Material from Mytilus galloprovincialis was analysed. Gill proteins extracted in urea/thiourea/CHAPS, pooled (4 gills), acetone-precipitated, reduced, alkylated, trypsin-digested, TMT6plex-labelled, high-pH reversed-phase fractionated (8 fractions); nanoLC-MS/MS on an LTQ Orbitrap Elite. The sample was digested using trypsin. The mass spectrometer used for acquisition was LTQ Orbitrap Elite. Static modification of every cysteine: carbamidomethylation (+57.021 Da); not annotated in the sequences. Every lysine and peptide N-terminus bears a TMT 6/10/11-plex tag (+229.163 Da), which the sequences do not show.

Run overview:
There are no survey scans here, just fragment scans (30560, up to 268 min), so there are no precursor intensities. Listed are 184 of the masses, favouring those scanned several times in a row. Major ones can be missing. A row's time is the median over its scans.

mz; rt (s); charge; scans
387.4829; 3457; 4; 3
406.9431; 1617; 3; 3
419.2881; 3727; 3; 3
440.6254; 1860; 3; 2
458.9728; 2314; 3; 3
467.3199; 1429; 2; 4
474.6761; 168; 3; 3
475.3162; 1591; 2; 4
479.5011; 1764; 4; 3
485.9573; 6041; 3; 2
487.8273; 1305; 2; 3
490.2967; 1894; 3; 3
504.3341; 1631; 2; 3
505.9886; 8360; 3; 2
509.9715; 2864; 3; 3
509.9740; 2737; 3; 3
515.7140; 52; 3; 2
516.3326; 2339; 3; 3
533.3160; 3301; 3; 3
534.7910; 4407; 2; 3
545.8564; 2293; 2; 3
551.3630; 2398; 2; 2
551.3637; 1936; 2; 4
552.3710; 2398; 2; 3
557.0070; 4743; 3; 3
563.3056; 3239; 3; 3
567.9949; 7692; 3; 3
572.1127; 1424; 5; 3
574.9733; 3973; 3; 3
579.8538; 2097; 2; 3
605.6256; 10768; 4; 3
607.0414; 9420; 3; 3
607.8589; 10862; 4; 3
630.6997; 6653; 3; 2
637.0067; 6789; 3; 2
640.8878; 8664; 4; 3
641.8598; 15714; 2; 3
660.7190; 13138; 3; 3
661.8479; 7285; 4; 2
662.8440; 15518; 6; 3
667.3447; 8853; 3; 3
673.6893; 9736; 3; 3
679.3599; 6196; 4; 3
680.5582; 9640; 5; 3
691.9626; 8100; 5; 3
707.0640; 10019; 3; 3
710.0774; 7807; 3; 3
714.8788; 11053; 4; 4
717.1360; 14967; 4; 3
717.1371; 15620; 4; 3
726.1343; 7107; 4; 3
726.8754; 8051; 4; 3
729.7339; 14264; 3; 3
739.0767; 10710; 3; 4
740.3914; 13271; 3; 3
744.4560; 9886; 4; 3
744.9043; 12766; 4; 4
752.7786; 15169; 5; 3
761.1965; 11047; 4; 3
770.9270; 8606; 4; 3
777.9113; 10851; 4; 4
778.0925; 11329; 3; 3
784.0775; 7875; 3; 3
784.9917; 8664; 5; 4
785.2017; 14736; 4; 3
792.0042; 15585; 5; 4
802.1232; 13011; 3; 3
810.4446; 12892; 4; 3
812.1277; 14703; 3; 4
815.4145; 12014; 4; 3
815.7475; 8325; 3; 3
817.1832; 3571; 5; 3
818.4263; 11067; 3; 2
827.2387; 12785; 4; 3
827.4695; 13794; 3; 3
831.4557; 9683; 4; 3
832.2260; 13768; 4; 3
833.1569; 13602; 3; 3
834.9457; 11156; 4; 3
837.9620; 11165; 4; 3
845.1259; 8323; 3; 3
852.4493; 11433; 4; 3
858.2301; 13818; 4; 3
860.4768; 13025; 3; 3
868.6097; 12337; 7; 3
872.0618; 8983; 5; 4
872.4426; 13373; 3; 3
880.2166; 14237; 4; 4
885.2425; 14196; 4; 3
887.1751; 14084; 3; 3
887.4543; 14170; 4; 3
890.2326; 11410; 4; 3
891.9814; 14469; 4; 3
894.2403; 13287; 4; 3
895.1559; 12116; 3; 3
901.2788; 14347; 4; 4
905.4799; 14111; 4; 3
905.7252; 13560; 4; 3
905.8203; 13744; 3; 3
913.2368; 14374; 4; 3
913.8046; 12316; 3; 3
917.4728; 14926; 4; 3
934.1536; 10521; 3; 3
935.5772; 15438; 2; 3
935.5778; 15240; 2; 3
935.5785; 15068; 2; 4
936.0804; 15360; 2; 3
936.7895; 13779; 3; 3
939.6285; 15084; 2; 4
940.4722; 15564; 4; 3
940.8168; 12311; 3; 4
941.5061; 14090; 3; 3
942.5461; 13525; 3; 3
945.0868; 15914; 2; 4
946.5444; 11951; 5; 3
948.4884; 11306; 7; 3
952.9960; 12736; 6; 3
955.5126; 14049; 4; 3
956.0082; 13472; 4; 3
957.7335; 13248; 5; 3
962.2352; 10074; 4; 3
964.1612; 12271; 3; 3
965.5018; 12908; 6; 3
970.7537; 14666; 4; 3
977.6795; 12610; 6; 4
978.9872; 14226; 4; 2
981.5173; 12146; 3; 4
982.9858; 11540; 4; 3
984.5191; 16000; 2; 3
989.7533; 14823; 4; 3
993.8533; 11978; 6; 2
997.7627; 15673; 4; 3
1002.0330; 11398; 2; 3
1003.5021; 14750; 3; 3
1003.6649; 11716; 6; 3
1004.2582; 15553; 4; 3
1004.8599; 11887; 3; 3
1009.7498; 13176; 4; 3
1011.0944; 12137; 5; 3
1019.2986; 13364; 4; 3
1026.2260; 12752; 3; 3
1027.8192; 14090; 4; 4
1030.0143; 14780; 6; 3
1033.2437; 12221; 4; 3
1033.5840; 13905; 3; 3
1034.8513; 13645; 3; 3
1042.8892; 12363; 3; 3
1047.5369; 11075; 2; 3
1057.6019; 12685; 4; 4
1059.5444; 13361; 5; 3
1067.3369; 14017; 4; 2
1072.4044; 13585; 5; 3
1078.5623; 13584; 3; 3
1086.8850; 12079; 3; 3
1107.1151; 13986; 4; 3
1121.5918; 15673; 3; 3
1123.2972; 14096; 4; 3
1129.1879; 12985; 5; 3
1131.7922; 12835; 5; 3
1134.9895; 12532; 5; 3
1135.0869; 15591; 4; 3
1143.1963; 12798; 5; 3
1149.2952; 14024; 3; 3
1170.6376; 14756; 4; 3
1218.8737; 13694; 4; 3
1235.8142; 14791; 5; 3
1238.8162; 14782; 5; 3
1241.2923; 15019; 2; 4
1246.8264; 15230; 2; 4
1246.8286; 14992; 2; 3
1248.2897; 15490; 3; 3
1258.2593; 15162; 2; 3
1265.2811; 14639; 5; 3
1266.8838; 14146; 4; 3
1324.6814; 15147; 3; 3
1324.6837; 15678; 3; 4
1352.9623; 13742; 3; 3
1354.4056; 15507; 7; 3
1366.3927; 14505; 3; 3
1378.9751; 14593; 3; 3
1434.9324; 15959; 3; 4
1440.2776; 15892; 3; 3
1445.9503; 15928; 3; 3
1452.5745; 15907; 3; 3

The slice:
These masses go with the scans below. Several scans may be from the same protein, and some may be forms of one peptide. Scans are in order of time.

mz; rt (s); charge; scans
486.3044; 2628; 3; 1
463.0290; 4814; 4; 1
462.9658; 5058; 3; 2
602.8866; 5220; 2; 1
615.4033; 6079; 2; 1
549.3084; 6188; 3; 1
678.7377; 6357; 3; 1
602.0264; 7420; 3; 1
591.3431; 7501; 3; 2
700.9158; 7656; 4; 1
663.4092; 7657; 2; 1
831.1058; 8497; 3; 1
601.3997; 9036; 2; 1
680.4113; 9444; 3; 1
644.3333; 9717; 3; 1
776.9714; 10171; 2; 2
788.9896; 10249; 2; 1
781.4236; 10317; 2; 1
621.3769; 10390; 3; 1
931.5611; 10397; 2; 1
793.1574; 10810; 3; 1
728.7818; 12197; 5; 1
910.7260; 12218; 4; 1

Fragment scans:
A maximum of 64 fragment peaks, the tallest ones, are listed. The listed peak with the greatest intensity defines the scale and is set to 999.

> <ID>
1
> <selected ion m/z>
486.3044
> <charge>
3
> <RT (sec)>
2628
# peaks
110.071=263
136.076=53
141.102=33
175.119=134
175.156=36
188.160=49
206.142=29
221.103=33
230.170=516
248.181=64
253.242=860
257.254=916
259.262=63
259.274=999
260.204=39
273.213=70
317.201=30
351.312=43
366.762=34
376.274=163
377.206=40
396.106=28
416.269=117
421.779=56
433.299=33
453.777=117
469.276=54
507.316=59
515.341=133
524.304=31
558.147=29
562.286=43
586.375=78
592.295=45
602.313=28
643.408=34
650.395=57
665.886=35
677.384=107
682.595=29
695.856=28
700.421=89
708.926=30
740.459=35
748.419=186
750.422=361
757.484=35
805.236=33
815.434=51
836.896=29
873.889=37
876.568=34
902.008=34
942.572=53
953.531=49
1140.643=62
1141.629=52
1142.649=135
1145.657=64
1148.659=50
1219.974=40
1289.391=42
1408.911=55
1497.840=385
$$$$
First choice: SVVANPQKR
Confidence in the match: 0.90
Other candidates: -
Explained peaks:
  175.119 y1
  230.170 cleaved tag
  317.201 b1
  416.269 b2
  515.341 b3
  586.375 b4
  643.408 y3-NH3
  700.421 b5
  740.459 y4-NH3
  757.484 y4
  942.572 y6

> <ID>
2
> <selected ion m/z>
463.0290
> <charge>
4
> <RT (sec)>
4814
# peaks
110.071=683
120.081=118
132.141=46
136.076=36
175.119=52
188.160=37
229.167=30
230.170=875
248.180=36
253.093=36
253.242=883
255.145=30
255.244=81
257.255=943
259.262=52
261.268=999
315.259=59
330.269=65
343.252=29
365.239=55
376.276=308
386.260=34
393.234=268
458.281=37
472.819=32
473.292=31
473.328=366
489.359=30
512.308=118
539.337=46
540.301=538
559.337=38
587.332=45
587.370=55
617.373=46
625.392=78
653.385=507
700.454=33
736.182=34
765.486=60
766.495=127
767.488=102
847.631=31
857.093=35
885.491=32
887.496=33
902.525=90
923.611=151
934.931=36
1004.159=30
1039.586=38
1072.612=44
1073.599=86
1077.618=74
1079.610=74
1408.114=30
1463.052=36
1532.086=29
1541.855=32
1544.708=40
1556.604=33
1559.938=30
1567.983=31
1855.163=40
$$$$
First choice: YFLHDKNPK
Confidence in the match: 0.99
Other candidates: -
Explained peaks:
  110.071 immonium H
  120.081 immonium F
  136.076 immonium Y
  230.170 cleaved tag
  365.239 a1
  376.276 y1
  393.234 b1
  472.819 y4(2+)
  473.328 y2
  512.308 a2
  540.301 b2
  587.332 DKN internal
  587.370 y3
  625.392 a3
  653.385 b3

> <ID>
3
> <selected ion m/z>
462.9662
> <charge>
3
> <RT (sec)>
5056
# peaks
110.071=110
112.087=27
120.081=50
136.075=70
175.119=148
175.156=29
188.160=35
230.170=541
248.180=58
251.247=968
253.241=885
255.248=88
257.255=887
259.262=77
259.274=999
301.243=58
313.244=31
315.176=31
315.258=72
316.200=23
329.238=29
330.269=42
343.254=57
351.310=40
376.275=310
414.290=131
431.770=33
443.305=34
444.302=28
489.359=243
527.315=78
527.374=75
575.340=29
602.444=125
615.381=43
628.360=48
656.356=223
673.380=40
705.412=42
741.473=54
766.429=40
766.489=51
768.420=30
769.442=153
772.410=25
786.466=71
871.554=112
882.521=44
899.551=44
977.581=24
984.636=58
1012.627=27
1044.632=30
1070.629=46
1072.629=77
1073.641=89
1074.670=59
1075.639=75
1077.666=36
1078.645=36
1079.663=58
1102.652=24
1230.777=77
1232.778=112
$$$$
First choice: LAIVDKNR
Confidence in the match: 0.90
Other candidates: -
Explained peaks:
  112.087 immonium R-NH3
  175.119 y1
  230.170 cleaved tag
  315.258 a1
  343.254 b1
  414.290 b2
  527.374 b3
  741.473 b5
  1044.632 y7

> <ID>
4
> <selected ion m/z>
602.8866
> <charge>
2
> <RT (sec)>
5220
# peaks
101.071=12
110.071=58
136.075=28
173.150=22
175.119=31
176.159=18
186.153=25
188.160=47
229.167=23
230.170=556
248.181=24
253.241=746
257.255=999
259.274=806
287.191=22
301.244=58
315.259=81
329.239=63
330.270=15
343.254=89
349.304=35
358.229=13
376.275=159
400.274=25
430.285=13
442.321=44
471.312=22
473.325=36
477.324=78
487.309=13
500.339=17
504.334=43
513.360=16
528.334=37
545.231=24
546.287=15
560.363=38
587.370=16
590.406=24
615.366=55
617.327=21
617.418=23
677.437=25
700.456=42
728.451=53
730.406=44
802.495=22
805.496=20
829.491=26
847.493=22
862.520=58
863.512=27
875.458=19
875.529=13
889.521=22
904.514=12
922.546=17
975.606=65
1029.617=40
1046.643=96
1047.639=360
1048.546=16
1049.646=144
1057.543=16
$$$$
First choice: LGQSITK
Confidence in the match: 0.90
Other candidates: -
Explained peaks:
  101.071 immonium Q
  230.170 cleaved tag
  315.259 a1
  343.254 b1
  376.275 y1
  400.274 b2
  477.324 y2
  500.339 a3
  528.334 b3
  587.370 a4
  590.406 y3
  615.366 b4
  677.437 y4
  700.456 a5
  728.451 b5
  805.496 y5
  829.491 b6
  862.520 y6

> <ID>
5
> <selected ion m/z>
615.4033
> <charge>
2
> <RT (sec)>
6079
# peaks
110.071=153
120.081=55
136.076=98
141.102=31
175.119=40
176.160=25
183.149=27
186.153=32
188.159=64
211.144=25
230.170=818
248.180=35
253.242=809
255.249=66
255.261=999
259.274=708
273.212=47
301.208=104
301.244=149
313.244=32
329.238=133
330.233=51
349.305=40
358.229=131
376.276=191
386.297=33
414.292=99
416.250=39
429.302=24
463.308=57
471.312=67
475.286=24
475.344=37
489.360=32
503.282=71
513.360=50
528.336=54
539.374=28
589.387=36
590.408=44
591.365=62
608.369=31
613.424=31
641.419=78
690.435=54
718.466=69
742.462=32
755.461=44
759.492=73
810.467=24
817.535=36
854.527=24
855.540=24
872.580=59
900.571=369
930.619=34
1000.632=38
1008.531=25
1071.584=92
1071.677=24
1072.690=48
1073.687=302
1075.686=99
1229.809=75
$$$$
First choice: QIGLNVK
Confidence in the match: 0.90
Other candidates: -
Explained peaks:
  230.170 cleaved tag
  330.233 a1
  358.229 b1
  376.276 y1
  471.312 b2
  475.344 y2
  528.336 b3
  589.387 y3
  613.424 a4
  641.419 b4
  742.462 y5-NH3
  755.461 b5
  759.492 y5
  854.527 b6
  872.580 y6

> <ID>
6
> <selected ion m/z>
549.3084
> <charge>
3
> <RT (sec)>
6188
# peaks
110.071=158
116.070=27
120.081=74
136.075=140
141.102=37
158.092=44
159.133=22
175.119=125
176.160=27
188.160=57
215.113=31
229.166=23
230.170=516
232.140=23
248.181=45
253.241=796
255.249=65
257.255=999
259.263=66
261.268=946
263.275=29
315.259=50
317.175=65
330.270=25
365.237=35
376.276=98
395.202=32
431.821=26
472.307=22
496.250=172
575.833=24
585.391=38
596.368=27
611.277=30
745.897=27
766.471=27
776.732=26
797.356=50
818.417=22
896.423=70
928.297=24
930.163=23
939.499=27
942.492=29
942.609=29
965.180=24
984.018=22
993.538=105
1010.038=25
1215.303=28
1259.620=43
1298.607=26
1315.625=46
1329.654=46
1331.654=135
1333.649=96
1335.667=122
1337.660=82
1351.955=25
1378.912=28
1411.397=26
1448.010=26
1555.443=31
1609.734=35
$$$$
First choice: YKVWDTYGR
Confidence in the match: 0.90
Other candidates: -
Explained peaks:
  136.075 immonium Y
  158.092 y1-NH3
  175.119 y1
  215.113 y2-NH3
  230.170 cleaved tag
  232.140 y2
  365.237 a1
  395.202 y3
  496.250 y4
  575.833 b5(2+)
  611.277 y5
  797.356 y6
  896.423 y7

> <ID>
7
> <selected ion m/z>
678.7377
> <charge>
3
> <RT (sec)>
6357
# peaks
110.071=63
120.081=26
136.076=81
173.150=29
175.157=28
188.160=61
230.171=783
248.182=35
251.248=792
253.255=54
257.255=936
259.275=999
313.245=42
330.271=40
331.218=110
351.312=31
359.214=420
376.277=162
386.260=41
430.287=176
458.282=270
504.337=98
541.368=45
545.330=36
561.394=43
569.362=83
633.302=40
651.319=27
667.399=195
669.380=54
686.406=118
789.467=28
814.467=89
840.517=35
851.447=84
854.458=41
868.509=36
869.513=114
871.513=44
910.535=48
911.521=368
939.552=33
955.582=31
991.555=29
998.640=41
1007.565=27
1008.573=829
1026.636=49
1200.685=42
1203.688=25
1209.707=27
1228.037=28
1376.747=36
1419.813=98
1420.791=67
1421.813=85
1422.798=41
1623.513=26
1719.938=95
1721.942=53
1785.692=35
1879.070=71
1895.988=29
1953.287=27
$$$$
First choice: EVPNKPPFYQK
Confidence in the match: 0.99
Other candidates: -
Explained peaks:
  120.081 immonium F
  136.076 immonium Y
  230.171 cleaved tag
  331.218 a1
  359.214 b1
  376.277 y1
  430.287 a2
  458.282 b2
  504.337 y2
  569.362 PNK internal
  633.302 PPFYQ internal
  667.399 y3
  669.380 b4
  814.467 y4
  910.535 PNKPPF internal
  911.521 y5
  991.555 y6-NH3
  998.640 a5
  1008.573 y6
  1026.636 b5

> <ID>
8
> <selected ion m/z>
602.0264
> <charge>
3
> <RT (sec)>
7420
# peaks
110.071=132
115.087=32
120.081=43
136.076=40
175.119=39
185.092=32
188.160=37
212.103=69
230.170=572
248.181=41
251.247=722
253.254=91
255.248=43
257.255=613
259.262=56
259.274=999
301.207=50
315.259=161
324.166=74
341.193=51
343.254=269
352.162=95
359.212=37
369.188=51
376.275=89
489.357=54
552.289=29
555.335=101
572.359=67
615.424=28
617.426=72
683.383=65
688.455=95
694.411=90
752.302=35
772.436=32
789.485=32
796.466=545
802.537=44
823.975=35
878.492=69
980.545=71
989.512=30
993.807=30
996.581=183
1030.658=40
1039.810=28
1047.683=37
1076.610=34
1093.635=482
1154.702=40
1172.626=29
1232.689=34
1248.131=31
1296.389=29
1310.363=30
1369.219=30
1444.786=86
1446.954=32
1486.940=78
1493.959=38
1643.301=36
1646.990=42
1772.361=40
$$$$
First choice: IPDRPSIPSRPNLL
Confidence in the match: 0.90
Other candidates: -
Explained peaks:
  230.170 cleaved tag
  315.259 a1
  341.193 RPS internal
  343.254 b1
  369.188 PDR internal
  552.289 PSRPN internal
  555.335 b3
  694.411 b4-NH3
  796.466 y7
  878.492 b6-NH3
  996.581 y9
  1076.610 y10-NH3
  1093.635 y10
  1444.786 y13-NH3

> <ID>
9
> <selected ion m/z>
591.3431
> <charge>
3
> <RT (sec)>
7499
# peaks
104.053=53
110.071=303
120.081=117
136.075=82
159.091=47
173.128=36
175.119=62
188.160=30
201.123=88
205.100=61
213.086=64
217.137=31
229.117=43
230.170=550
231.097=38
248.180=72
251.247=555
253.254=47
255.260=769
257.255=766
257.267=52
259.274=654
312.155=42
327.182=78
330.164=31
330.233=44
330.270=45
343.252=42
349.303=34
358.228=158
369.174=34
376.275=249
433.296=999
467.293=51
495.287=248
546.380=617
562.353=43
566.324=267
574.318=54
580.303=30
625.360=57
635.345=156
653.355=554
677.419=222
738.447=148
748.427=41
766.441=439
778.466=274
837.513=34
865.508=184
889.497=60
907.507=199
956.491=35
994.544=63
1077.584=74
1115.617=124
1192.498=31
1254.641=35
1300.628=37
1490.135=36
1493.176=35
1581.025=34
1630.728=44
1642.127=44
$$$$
First choice: QHASLVETMLGK
Confidence in the match: 0.99
Other candidates: -
Explained peaks:
  104.053 immonium M
  110.071 immonium H
  173.128 SL-CO internal
  201.123 SL internal
  213.086 ET-H2O internal
  229.117 VE internal
  230.170 cleaved tag
  231.097 ET internal
  312.155 VET-H2O internal
  327.182 b4(2+)
  330.164 VET internal
  330.233 a1
  358.228 b1
  376.275 y1
  433.296 y2
  467.293 a2
  495.287 b2
  546.380 y3
  566.324 b3
  625.360 a4
  635.345 b4-H2O
  653.355 b4
  677.419 y4
  738.447 a5
  748.427 b5-H2O
  766.441 b5
  778.466 y5
  837.513 a6
  865.508 b6
  889.497 y6-H2O
  907.507 y6
  994.544 b7
  1077.584 b8-H2O

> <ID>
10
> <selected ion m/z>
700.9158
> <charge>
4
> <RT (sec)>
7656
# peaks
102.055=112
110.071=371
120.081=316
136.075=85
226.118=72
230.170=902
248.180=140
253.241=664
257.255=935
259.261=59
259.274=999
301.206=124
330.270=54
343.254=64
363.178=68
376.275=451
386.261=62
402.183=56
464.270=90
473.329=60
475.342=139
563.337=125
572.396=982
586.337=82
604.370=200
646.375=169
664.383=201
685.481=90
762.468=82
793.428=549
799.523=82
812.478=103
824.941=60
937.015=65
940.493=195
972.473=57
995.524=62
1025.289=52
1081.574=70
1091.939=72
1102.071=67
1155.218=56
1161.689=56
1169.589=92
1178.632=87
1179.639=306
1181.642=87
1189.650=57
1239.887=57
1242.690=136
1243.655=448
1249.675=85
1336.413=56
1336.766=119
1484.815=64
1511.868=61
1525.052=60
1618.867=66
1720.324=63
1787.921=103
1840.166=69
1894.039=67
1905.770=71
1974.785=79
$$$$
First choice: AYVTEFQTLKPQHNLPVK
Confidence in the match: 0.99
Other candidates: -
Explained peaks:
  102.055 immonium E
  110.071 immonium H
  120.081 immonium F
  136.075 immonium Y
  230.170 cleaved tag
  301.206 b1
  363.178 PQH internal
  376.275 y1
  464.270 b2
  475.342 y2
  563.337 b3
  572.396 y3
  646.375 b4-H2O
  664.383 b4
  685.481 y4
  793.428 b5
  799.523 y5
  940.493 b6
  1161.689 y8
  1169.589 b8

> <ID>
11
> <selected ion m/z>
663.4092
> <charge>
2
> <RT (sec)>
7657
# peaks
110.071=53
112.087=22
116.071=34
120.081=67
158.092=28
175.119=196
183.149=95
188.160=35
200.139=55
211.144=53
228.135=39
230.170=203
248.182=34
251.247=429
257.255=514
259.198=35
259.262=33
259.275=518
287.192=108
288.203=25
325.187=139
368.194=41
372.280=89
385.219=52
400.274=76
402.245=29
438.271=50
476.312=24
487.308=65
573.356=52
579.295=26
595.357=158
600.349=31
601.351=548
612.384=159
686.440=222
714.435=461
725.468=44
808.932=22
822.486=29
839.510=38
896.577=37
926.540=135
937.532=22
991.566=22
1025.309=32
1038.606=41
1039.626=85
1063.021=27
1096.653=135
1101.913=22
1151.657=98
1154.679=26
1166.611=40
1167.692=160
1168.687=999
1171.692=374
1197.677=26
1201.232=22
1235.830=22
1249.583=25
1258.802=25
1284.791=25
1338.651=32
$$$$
First choice: GISNIPINLR
Confidence in the match: 0.99
Other candidates: -
Explained peaks:
  112.087 immonium R-NH3
  158.092 y1-NH3
  175.119 y1
  230.170 cleaved tag
  259.198 a1
  287.192 b1
  288.203 y2
  325.187 NIP internal
  372.280 a2
  385.219 y3-NH3
  400.274 b2
  402.245 y3
  438.271 NIPI internal
  487.308 b3
  573.356 a4
  595.357 y5-NH3
  601.351 b4
  612.384 y5
  686.440 a5
  714.435 b5
  725.468 y6
  822.486 y7-NH3
  839.510 y7
  926.540 y8
  1038.606 b8
  1039.626 y9

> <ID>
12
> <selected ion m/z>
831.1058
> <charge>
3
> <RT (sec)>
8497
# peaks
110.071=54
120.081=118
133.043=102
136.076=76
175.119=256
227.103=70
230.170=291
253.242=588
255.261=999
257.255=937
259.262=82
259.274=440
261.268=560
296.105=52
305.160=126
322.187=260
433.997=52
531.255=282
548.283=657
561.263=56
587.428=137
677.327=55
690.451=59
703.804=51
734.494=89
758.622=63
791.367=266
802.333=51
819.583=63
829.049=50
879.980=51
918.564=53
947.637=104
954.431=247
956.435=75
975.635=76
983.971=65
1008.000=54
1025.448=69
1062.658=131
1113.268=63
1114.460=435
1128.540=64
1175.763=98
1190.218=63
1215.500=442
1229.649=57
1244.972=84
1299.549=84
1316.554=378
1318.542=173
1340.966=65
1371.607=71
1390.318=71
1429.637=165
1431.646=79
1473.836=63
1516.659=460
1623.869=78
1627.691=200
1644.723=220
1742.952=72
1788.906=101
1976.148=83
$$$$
First choice: KFIQSLTTCYNEPEFR
Confidence in the match: 0.99
Other candidates: -
Explained peaks:
  120.081 immonium F
  133.043 immonium C(cam)
  136.076 immonium Y
  175.119 y1
  227.103 EP internal
  230.170 cleaved tag
  305.160 y2-NH3
  322.187 y2
  531.255 y4-NH3
  548.283 y4
  587.428 b1
  677.327 y5
  734.494 b2
  791.367 y6
  819.583 a3
  947.637 a4
  954.431 y7
  975.635 b4
  1062.658 b5
  1114.460 y8
  1175.763 b6
  1215.500 y9
  1299.549 y10-NH3
  1316.554 y10
  1429.637 y11
  1516.659 y12
  1627.691 y13-NH3
  1644.723 y13

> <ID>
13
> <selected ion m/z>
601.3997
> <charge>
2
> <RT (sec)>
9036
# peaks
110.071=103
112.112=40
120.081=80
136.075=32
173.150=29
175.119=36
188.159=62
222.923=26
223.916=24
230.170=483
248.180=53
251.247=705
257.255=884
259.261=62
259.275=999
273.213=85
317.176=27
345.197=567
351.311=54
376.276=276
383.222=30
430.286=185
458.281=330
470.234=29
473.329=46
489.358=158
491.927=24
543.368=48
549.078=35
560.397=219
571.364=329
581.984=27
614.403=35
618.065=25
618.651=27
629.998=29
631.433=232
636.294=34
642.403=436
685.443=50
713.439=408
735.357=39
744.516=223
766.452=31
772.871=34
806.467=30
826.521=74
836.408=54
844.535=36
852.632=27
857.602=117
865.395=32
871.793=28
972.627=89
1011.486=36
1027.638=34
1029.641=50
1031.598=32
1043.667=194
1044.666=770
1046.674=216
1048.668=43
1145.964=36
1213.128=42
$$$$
First choice: DILAALK
Confidence in the match: 0.98
Other candidates: -
Explained peaks:
  230.170 cleaved tag
  345.197 b1
  376.276 y1
  430.286 a2
  458.281 b2
  489.358 y2
  543.368 a3
  560.397 y3
  571.364 b3
  614.403 y4-NH3
  631.433 y4
  642.403 b4
  685.443 a5
  713.439 b5
  744.516 y5
  826.521 b6
  857.602 y6

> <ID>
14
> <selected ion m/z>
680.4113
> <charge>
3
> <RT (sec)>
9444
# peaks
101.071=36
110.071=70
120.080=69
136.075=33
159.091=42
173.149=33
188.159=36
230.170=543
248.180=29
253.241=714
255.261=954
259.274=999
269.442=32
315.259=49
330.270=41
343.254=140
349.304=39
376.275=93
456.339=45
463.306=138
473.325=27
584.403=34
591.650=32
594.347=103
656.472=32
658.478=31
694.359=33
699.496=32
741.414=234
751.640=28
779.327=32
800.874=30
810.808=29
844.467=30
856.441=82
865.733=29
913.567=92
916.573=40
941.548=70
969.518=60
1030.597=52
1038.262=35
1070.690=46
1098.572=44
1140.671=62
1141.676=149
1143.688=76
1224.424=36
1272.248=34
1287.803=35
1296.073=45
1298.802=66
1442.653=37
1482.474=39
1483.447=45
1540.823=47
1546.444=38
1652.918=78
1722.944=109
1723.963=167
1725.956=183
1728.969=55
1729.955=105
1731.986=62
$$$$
First choice: LLKQELDFMSK
Confidence in the match: 0.99
Other candidates: -
Explained peaks:
  101.071 immonium Q
  120.080 immonium F
  230.170 cleaved tag
  315.259 a1
  343.254 b1
  376.275 y1
  456.339 b2
  463.306 y2
  594.347 y3
  741.414 y4
  856.441 y5
  969.518 y6
  1070.690 b5
  1098.572 y7
  1298.802 b7

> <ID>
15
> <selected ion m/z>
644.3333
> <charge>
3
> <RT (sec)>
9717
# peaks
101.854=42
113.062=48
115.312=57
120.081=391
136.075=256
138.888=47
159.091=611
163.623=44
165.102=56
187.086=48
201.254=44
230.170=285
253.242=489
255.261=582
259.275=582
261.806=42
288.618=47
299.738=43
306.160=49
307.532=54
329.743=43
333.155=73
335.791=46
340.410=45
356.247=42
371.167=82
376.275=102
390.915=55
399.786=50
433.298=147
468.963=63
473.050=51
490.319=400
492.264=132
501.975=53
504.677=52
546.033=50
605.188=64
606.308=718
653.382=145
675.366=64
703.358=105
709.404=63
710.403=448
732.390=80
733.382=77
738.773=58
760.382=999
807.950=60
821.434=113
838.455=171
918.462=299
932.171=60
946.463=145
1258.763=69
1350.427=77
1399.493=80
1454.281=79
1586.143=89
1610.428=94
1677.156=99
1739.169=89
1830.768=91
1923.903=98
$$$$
First choice: FDNPGWFQGYGGK
Confidence in the match: 0.99
Other candidates: -
Explained peaks:
  120.081 immonium F
  136.075 immonium Y
  159.091 immonium W
  230.170 cleaved tag
  333.155 FQG internal
  376.275 y1
  433.298 y2
  490.319 y3
  492.264 b2
  606.308 b3
  653.382 y4
  675.366 a4
  703.358 b4
  710.403 y5
  732.390 a5
  760.382 b5
  821.434 y6-NH3
  838.455 y6
  918.462 a6
  946.463 b6

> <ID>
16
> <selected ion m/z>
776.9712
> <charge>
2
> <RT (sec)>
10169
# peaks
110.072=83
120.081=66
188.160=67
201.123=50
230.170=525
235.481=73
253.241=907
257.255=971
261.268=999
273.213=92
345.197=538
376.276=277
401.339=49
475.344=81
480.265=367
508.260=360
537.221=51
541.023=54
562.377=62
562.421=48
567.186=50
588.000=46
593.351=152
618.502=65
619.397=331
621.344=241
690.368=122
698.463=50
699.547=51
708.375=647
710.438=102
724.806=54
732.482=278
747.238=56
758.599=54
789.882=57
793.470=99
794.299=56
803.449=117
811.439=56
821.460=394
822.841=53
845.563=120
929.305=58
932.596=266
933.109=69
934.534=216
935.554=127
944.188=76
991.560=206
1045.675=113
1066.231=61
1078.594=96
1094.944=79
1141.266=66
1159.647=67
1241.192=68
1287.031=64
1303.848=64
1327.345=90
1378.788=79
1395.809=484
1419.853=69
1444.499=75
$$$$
First choice: DYISLLGSVK
Confidence in the match: 0.99
Other candidates: -
Explained peaks:
  201.123 IS internal
  230.170 cleaved tag
  345.197 b1
  376.276 y1
  475.344 y2
  480.265 a2
  508.260 b2
  562.377 y3
  593.351 a3
  619.397 y4
  621.344 b3
  690.368 b4-H2O
  708.375 b4
  732.482 y5
  793.470 a5
  803.449 b5-H2O
  821.460 b5
  845.563 y6
  932.596 y7
  991.560 b7
  1045.675 y8
  1078.594 b8
  1159.647 b9-H2O

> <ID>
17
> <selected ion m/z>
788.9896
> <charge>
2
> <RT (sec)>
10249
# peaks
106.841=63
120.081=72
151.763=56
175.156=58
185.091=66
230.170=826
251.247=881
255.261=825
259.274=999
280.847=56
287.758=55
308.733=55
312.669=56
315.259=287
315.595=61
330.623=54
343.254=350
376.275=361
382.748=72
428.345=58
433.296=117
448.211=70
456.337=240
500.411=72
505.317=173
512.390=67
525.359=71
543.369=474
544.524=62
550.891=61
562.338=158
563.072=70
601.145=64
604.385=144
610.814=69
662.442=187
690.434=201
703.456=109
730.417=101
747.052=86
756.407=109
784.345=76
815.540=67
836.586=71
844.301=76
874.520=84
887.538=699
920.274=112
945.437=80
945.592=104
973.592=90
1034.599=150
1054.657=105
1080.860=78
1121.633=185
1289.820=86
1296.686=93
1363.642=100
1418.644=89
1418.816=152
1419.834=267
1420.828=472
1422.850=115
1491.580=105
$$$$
First choice: LLSFPSVVEK
Confidence in the match: 0.99
Other candidates: -
Explained peaks:
  120.081 immonium F
  230.170 cleaved tag
  315.259 a1
  343.254 b1
  376.275 y1
  428.345 a2
  456.337 b2
  505.317 y2
  525.359 b3-H2O
  543.369 b3
  604.385 y3
  662.442 a4
  690.434 b4
  703.456 y4
  874.520 b6
  887.538 y6
  945.592 a7
  973.592 b7
  1034.599 y7
  1054.657 b8-H2O
  1121.633 y8

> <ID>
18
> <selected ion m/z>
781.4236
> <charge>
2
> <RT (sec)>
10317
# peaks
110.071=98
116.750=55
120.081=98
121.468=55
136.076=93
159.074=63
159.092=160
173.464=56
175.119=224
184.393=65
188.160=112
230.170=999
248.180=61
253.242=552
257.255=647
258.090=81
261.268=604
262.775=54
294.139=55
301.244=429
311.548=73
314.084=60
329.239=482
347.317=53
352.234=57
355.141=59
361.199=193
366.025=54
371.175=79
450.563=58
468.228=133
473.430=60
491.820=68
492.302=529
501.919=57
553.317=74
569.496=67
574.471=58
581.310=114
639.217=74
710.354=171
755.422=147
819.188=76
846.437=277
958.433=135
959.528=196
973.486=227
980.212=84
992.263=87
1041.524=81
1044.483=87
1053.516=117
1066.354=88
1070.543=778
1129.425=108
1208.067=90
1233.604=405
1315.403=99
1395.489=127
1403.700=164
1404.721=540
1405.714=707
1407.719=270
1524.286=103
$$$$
First choice: VYPPCLLEWR
Confidence in the match: 0.99
Other candidates: -
Explained peaks:
  136.076 immonium Y
  159.092 immonium W
  175.119 y1
  230.170 cleaved tag
  301.244 a1
  329.239 b1
  355.141 PPC internal
  361.199 y2
  371.175 PCL internal
  468.228 PPCL internal
  492.302 b2
  581.310 PPCLL internal
  710.354 PPCLLE internal
  846.437 b5
  959.528 b6
  973.486 y7
  1053.516 y8-NH3
  1070.543 y8
  1233.604 y9

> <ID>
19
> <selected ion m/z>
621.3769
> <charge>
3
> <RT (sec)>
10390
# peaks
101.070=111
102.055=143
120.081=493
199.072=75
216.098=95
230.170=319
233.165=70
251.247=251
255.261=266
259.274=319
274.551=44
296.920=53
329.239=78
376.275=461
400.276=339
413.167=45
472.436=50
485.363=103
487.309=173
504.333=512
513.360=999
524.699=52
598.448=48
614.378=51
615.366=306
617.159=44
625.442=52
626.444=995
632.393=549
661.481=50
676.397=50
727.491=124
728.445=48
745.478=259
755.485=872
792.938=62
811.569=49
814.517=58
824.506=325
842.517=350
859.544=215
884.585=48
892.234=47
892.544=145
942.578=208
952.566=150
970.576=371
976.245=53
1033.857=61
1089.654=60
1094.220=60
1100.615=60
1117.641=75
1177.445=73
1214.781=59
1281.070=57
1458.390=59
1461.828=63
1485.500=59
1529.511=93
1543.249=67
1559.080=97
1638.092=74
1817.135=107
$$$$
First choice: VALLESQFLQQK
Confidence in the match: 0.99
Other candidates: -
Explained peaks:
  101.070 immonium Q
  102.055 immonium E
  120.081 immonium F
  216.098 SQ internal
  230.170 cleaved tag
  329.239 b1
  376.275 y1
  400.276 b2
  485.363 a3
  487.309 y2-NH3
  504.333 y2
  513.360 b3
  598.448 a4
  614.378 y3-H2O
  626.444 b4
  632.393 y3
  727.491 a5
  728.445 y4-NH3
  745.478 y4
  755.485 b5
  824.506 b6-H2O
  842.517 b6
  892.544 y5
  942.578 a7
  952.566 b7-H2O
  970.576 b7
  1089.654 a8
  1100.615 b8-NH3
  1117.641 b8

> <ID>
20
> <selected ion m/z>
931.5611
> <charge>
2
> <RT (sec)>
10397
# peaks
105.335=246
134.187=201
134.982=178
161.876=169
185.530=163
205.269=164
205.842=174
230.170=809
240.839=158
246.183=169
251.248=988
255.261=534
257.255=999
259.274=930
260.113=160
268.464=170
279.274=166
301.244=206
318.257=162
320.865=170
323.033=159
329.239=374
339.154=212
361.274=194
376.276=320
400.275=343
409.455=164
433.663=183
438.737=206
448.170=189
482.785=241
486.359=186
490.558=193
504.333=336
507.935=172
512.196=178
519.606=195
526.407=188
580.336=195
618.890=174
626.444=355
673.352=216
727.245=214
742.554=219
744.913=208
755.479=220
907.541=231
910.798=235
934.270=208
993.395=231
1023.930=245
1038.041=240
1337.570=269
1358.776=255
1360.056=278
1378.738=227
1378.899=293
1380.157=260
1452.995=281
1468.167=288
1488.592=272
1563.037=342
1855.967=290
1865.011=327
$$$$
The same neutral mass as scan 19, at another charge and at about the same time. Shared peaks include that scan's b1, b2, b4, b5, y1 and y2.
First choice: VALLESQFLQQK
Confidence in the match: 0.90
Other candidates: -
Explained peaks:
  230.170 cleaved tag
  301.244 a1
  329.239 b1
  376.276 y1
  400.275 b2
  504.333 y2
  626.444 b4
  755.479 b5
  1358.776 b10

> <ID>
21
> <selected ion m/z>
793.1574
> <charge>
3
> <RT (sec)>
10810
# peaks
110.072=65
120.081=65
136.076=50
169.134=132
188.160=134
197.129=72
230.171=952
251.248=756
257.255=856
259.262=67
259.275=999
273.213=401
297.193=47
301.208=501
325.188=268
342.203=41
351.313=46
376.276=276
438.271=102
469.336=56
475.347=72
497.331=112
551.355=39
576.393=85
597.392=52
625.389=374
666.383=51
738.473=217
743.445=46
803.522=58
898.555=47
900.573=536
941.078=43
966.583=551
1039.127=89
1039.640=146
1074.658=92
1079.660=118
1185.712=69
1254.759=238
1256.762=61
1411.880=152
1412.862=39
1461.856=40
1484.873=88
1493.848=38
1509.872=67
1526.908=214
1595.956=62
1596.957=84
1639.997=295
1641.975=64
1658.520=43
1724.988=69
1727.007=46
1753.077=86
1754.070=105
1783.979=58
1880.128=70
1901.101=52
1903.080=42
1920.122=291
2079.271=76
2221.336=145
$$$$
First choice: APVQIIDIIERPGGLTVK
Confidence in the match: 0.99
Other candidates: -
Explained peaks:
  169.134 PV-CO internal
  197.129 PV internal
  230.171 cleaved tag
  273.213 a1
  301.208 b1
  325.188 PVQ internal
  342.203 IID internal
  376.276 y1
  438.271 PVQI internal
  469.336 a3
  475.347 y2
  497.331 b3
  551.355 PVQII internal
  576.393 y3
  597.392 a4
  625.389 b4
  666.383 PVQIID internal
  738.473 b5
  803.522 y6
  900.573 y7
  941.078 y15(2+)
  966.583 b7
  1039.127 y17(2+)
  1039.640 y8-NH3
  1079.660 b8
  1185.712 y9
  1411.880 y11
  1509.872 y12-NH3
  1526.908 y12
  1639.997 y13
  1753.077 y14
  1754.070 y14 13C

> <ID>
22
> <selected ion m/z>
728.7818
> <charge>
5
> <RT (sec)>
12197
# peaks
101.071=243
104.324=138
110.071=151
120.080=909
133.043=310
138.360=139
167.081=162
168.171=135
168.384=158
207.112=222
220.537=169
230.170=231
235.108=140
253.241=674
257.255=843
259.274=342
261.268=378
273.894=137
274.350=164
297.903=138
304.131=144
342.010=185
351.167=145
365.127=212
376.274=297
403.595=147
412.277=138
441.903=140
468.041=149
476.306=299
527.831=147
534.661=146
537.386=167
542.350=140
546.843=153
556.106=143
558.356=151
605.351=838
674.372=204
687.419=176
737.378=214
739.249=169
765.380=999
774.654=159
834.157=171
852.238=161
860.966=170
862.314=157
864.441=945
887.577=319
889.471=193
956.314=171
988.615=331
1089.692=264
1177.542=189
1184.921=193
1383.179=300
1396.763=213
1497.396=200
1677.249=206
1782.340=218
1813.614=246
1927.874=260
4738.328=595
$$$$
First choice: FVECVQDSFIFSNPSTCGFVDQLKK
Confidence in the match: 0.90
Other candidates: -
Explained peaks:
  101.071 immonium Q
  120.080 immonium F
  133.043 immonium C(cam)
  230.170 cleaved tag
  365.127 CGF internal
  376.274 y1
  476.306 b2
  605.351 b3
  737.378 a4
  765.380 b4
  864.441 b5
  1089.692 y5
  1177.542 b8-NH3

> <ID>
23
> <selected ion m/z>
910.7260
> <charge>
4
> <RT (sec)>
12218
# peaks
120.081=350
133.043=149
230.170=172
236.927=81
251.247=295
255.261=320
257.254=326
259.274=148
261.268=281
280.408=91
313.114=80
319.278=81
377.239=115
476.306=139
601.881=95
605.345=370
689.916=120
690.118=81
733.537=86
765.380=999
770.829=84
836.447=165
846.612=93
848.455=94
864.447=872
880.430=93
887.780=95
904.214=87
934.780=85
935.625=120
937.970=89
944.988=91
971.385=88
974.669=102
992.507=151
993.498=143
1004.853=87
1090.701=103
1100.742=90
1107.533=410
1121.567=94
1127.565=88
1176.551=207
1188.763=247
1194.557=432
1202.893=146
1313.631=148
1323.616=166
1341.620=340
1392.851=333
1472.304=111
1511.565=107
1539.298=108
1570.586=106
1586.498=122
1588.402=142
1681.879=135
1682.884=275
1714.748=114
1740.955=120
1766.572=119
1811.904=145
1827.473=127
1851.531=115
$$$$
Same neutral mass as scan 22, at another charge and at about the same time. Recurring here: scan 22's b2, b3, b4 and b5.
First choice: FVECVQDSFIFSNPSTCGFVDQLKK
Confidence in the match: 0.99
Other candidates: -
Explained peaks:
  120.081 immonium F
  133.043 immonium C(cam)
  230.170 cleaved tag
  377.239 b1
  476.306 b2
  605.345 b3
  733.537 y2
  765.380 b4
  836.447 a5
  846.612 y3
  864.447 b5
  974.669 y4
  992.507 b6
  1107.533 b7
  1176.551 b8-H2O
  1188.763 y6
  1194.557 b8
  1313.631 a9
  1323.616 b9-H2O
  1341.620 b9
  1392.851 y8
  1740.955 y11

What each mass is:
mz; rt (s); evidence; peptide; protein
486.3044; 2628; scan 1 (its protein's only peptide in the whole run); SVVANPQKR; Signal-induced proliferation-associated 1 like protein 1 (A0A8B6H1E6) (rests on one peptide)
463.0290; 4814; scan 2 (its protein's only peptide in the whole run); YFLHDKNPK; Glycoprotein-N-acetylgalactosamine 3-beta-galactosyltransferase 1 (A0A8B6C8V9) (rests on one peptide)
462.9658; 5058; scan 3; LAIVDKNR; Intraflagellar transport protein 80 (A0A8B6H8D9)
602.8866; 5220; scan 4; LGQSITK; Deleted in lung and esophageal cancer protein 1 (A0A8B6CZ47)
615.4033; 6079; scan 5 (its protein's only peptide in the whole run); QIGLNVK; D-3-phosphoglycerate dehydrogenase (A0A8B6CAF7) (rests on one peptide)
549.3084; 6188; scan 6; YKVWDTYGR; Intraflagellar transport protein 80 (A0A8B6H8D9)
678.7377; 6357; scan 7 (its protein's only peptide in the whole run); EVPNKPPFYQK; Beta-chimaerin (A0A8B6GY58) (rests on one peptide)
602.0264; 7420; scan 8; IPDRPSIPSRPNLL; dynamin GTPase (A0A8B6FL00)
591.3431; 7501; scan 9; QHASLVETMLGK; Uncharacterized protein (A0A8B6FBQ4)
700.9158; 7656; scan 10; AYVTEFQTLKPQHNLPVK; Deleted in lung and esophageal cancer protein 1 (A0A8B6CZ47)
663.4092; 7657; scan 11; GISNIPINLR; dynamin GTPase (A0A8B6FL00)
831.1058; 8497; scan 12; KFIQSLTTCYNEPEFR; Uncharacterized protein (A0A8B6FBQ4)
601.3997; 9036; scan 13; DILAALK; STE20-like kinase (A0A8B6CCH4)
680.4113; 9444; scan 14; LLKQELDFMSK; STE20-like kinase (A0A8B6CCH4)
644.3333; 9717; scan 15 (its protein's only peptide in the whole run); FDNPGWFQGYGGK; CCHC-type domain-containing protein (A0A8B6CJR7) (rests on one peptide)
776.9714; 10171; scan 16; DYISLLGSVK; Sorting nexin-2 (A0A8B6DEG7)
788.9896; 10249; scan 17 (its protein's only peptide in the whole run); LLSFPSVVEK; ATPase ASNA1 homolog (A0A8B6GEY3) (rests on one peptide)
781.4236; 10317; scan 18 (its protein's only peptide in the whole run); VYPPCLLEWR; Myosin XV (A0A8B6FW72) (rests on one peptide)
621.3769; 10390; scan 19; VALLESQFLQQK; STE20-like kinase (A0A8B6CCH4)
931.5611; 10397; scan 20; VALLESQFLQQK; STE20-like kinase (A0A8B6CCH4)
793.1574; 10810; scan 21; APVQIIDIIERPGGLTVK; Fibronectin type-III domain-containing protein (A0A8B6HQB7)
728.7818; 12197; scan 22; FVECVQDSFIFSNPSTCGFVDQLKK; Uncharacterized protein (A0A8B6FBQ4)
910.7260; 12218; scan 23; FVECVQDSFIFSNPSTCGFVDQLKK; Uncharacterized protein (A0A8B6FBQ4)

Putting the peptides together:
- Scans 3 and 6: 2 peptides of Intraflagellar transport protein 80 (MGAL_10B001823, A0A8B6H8D9). These scans cover residues 274-282 and 541-548 of its 856 residues.
- Scans 4 and 10: 2 peptides of Deleted in lung and esophageal cancer protein 1 (MGAL_10B017190, A0A8B6CZ47). These scans cover residues 830-836 and 1521-1538 of its 1718 residues.
- Scans 8 and 11: 2 peptides of dynamin GTPase (MGAL_10B034037, A0A8B6FL00). These scans cover residues 115-124 and 914-927 of its 927 residues.
- Scans 9, 12, 22 and 23: 3 peptides of Uncharacterized protein (MGAL_10B075831, A0A8B6FBQ4). These scans cover residues 84-99, 102-126 and 138-149 of its 164 residues.
- Scans 13, 14, 19 and 20: 3 peptides of STE20-like kinase (MGAL_10B065022, A0A8B6CCH4). These scans cover residues 63-69, 935-945 and 993-1004 of its 1271 residues.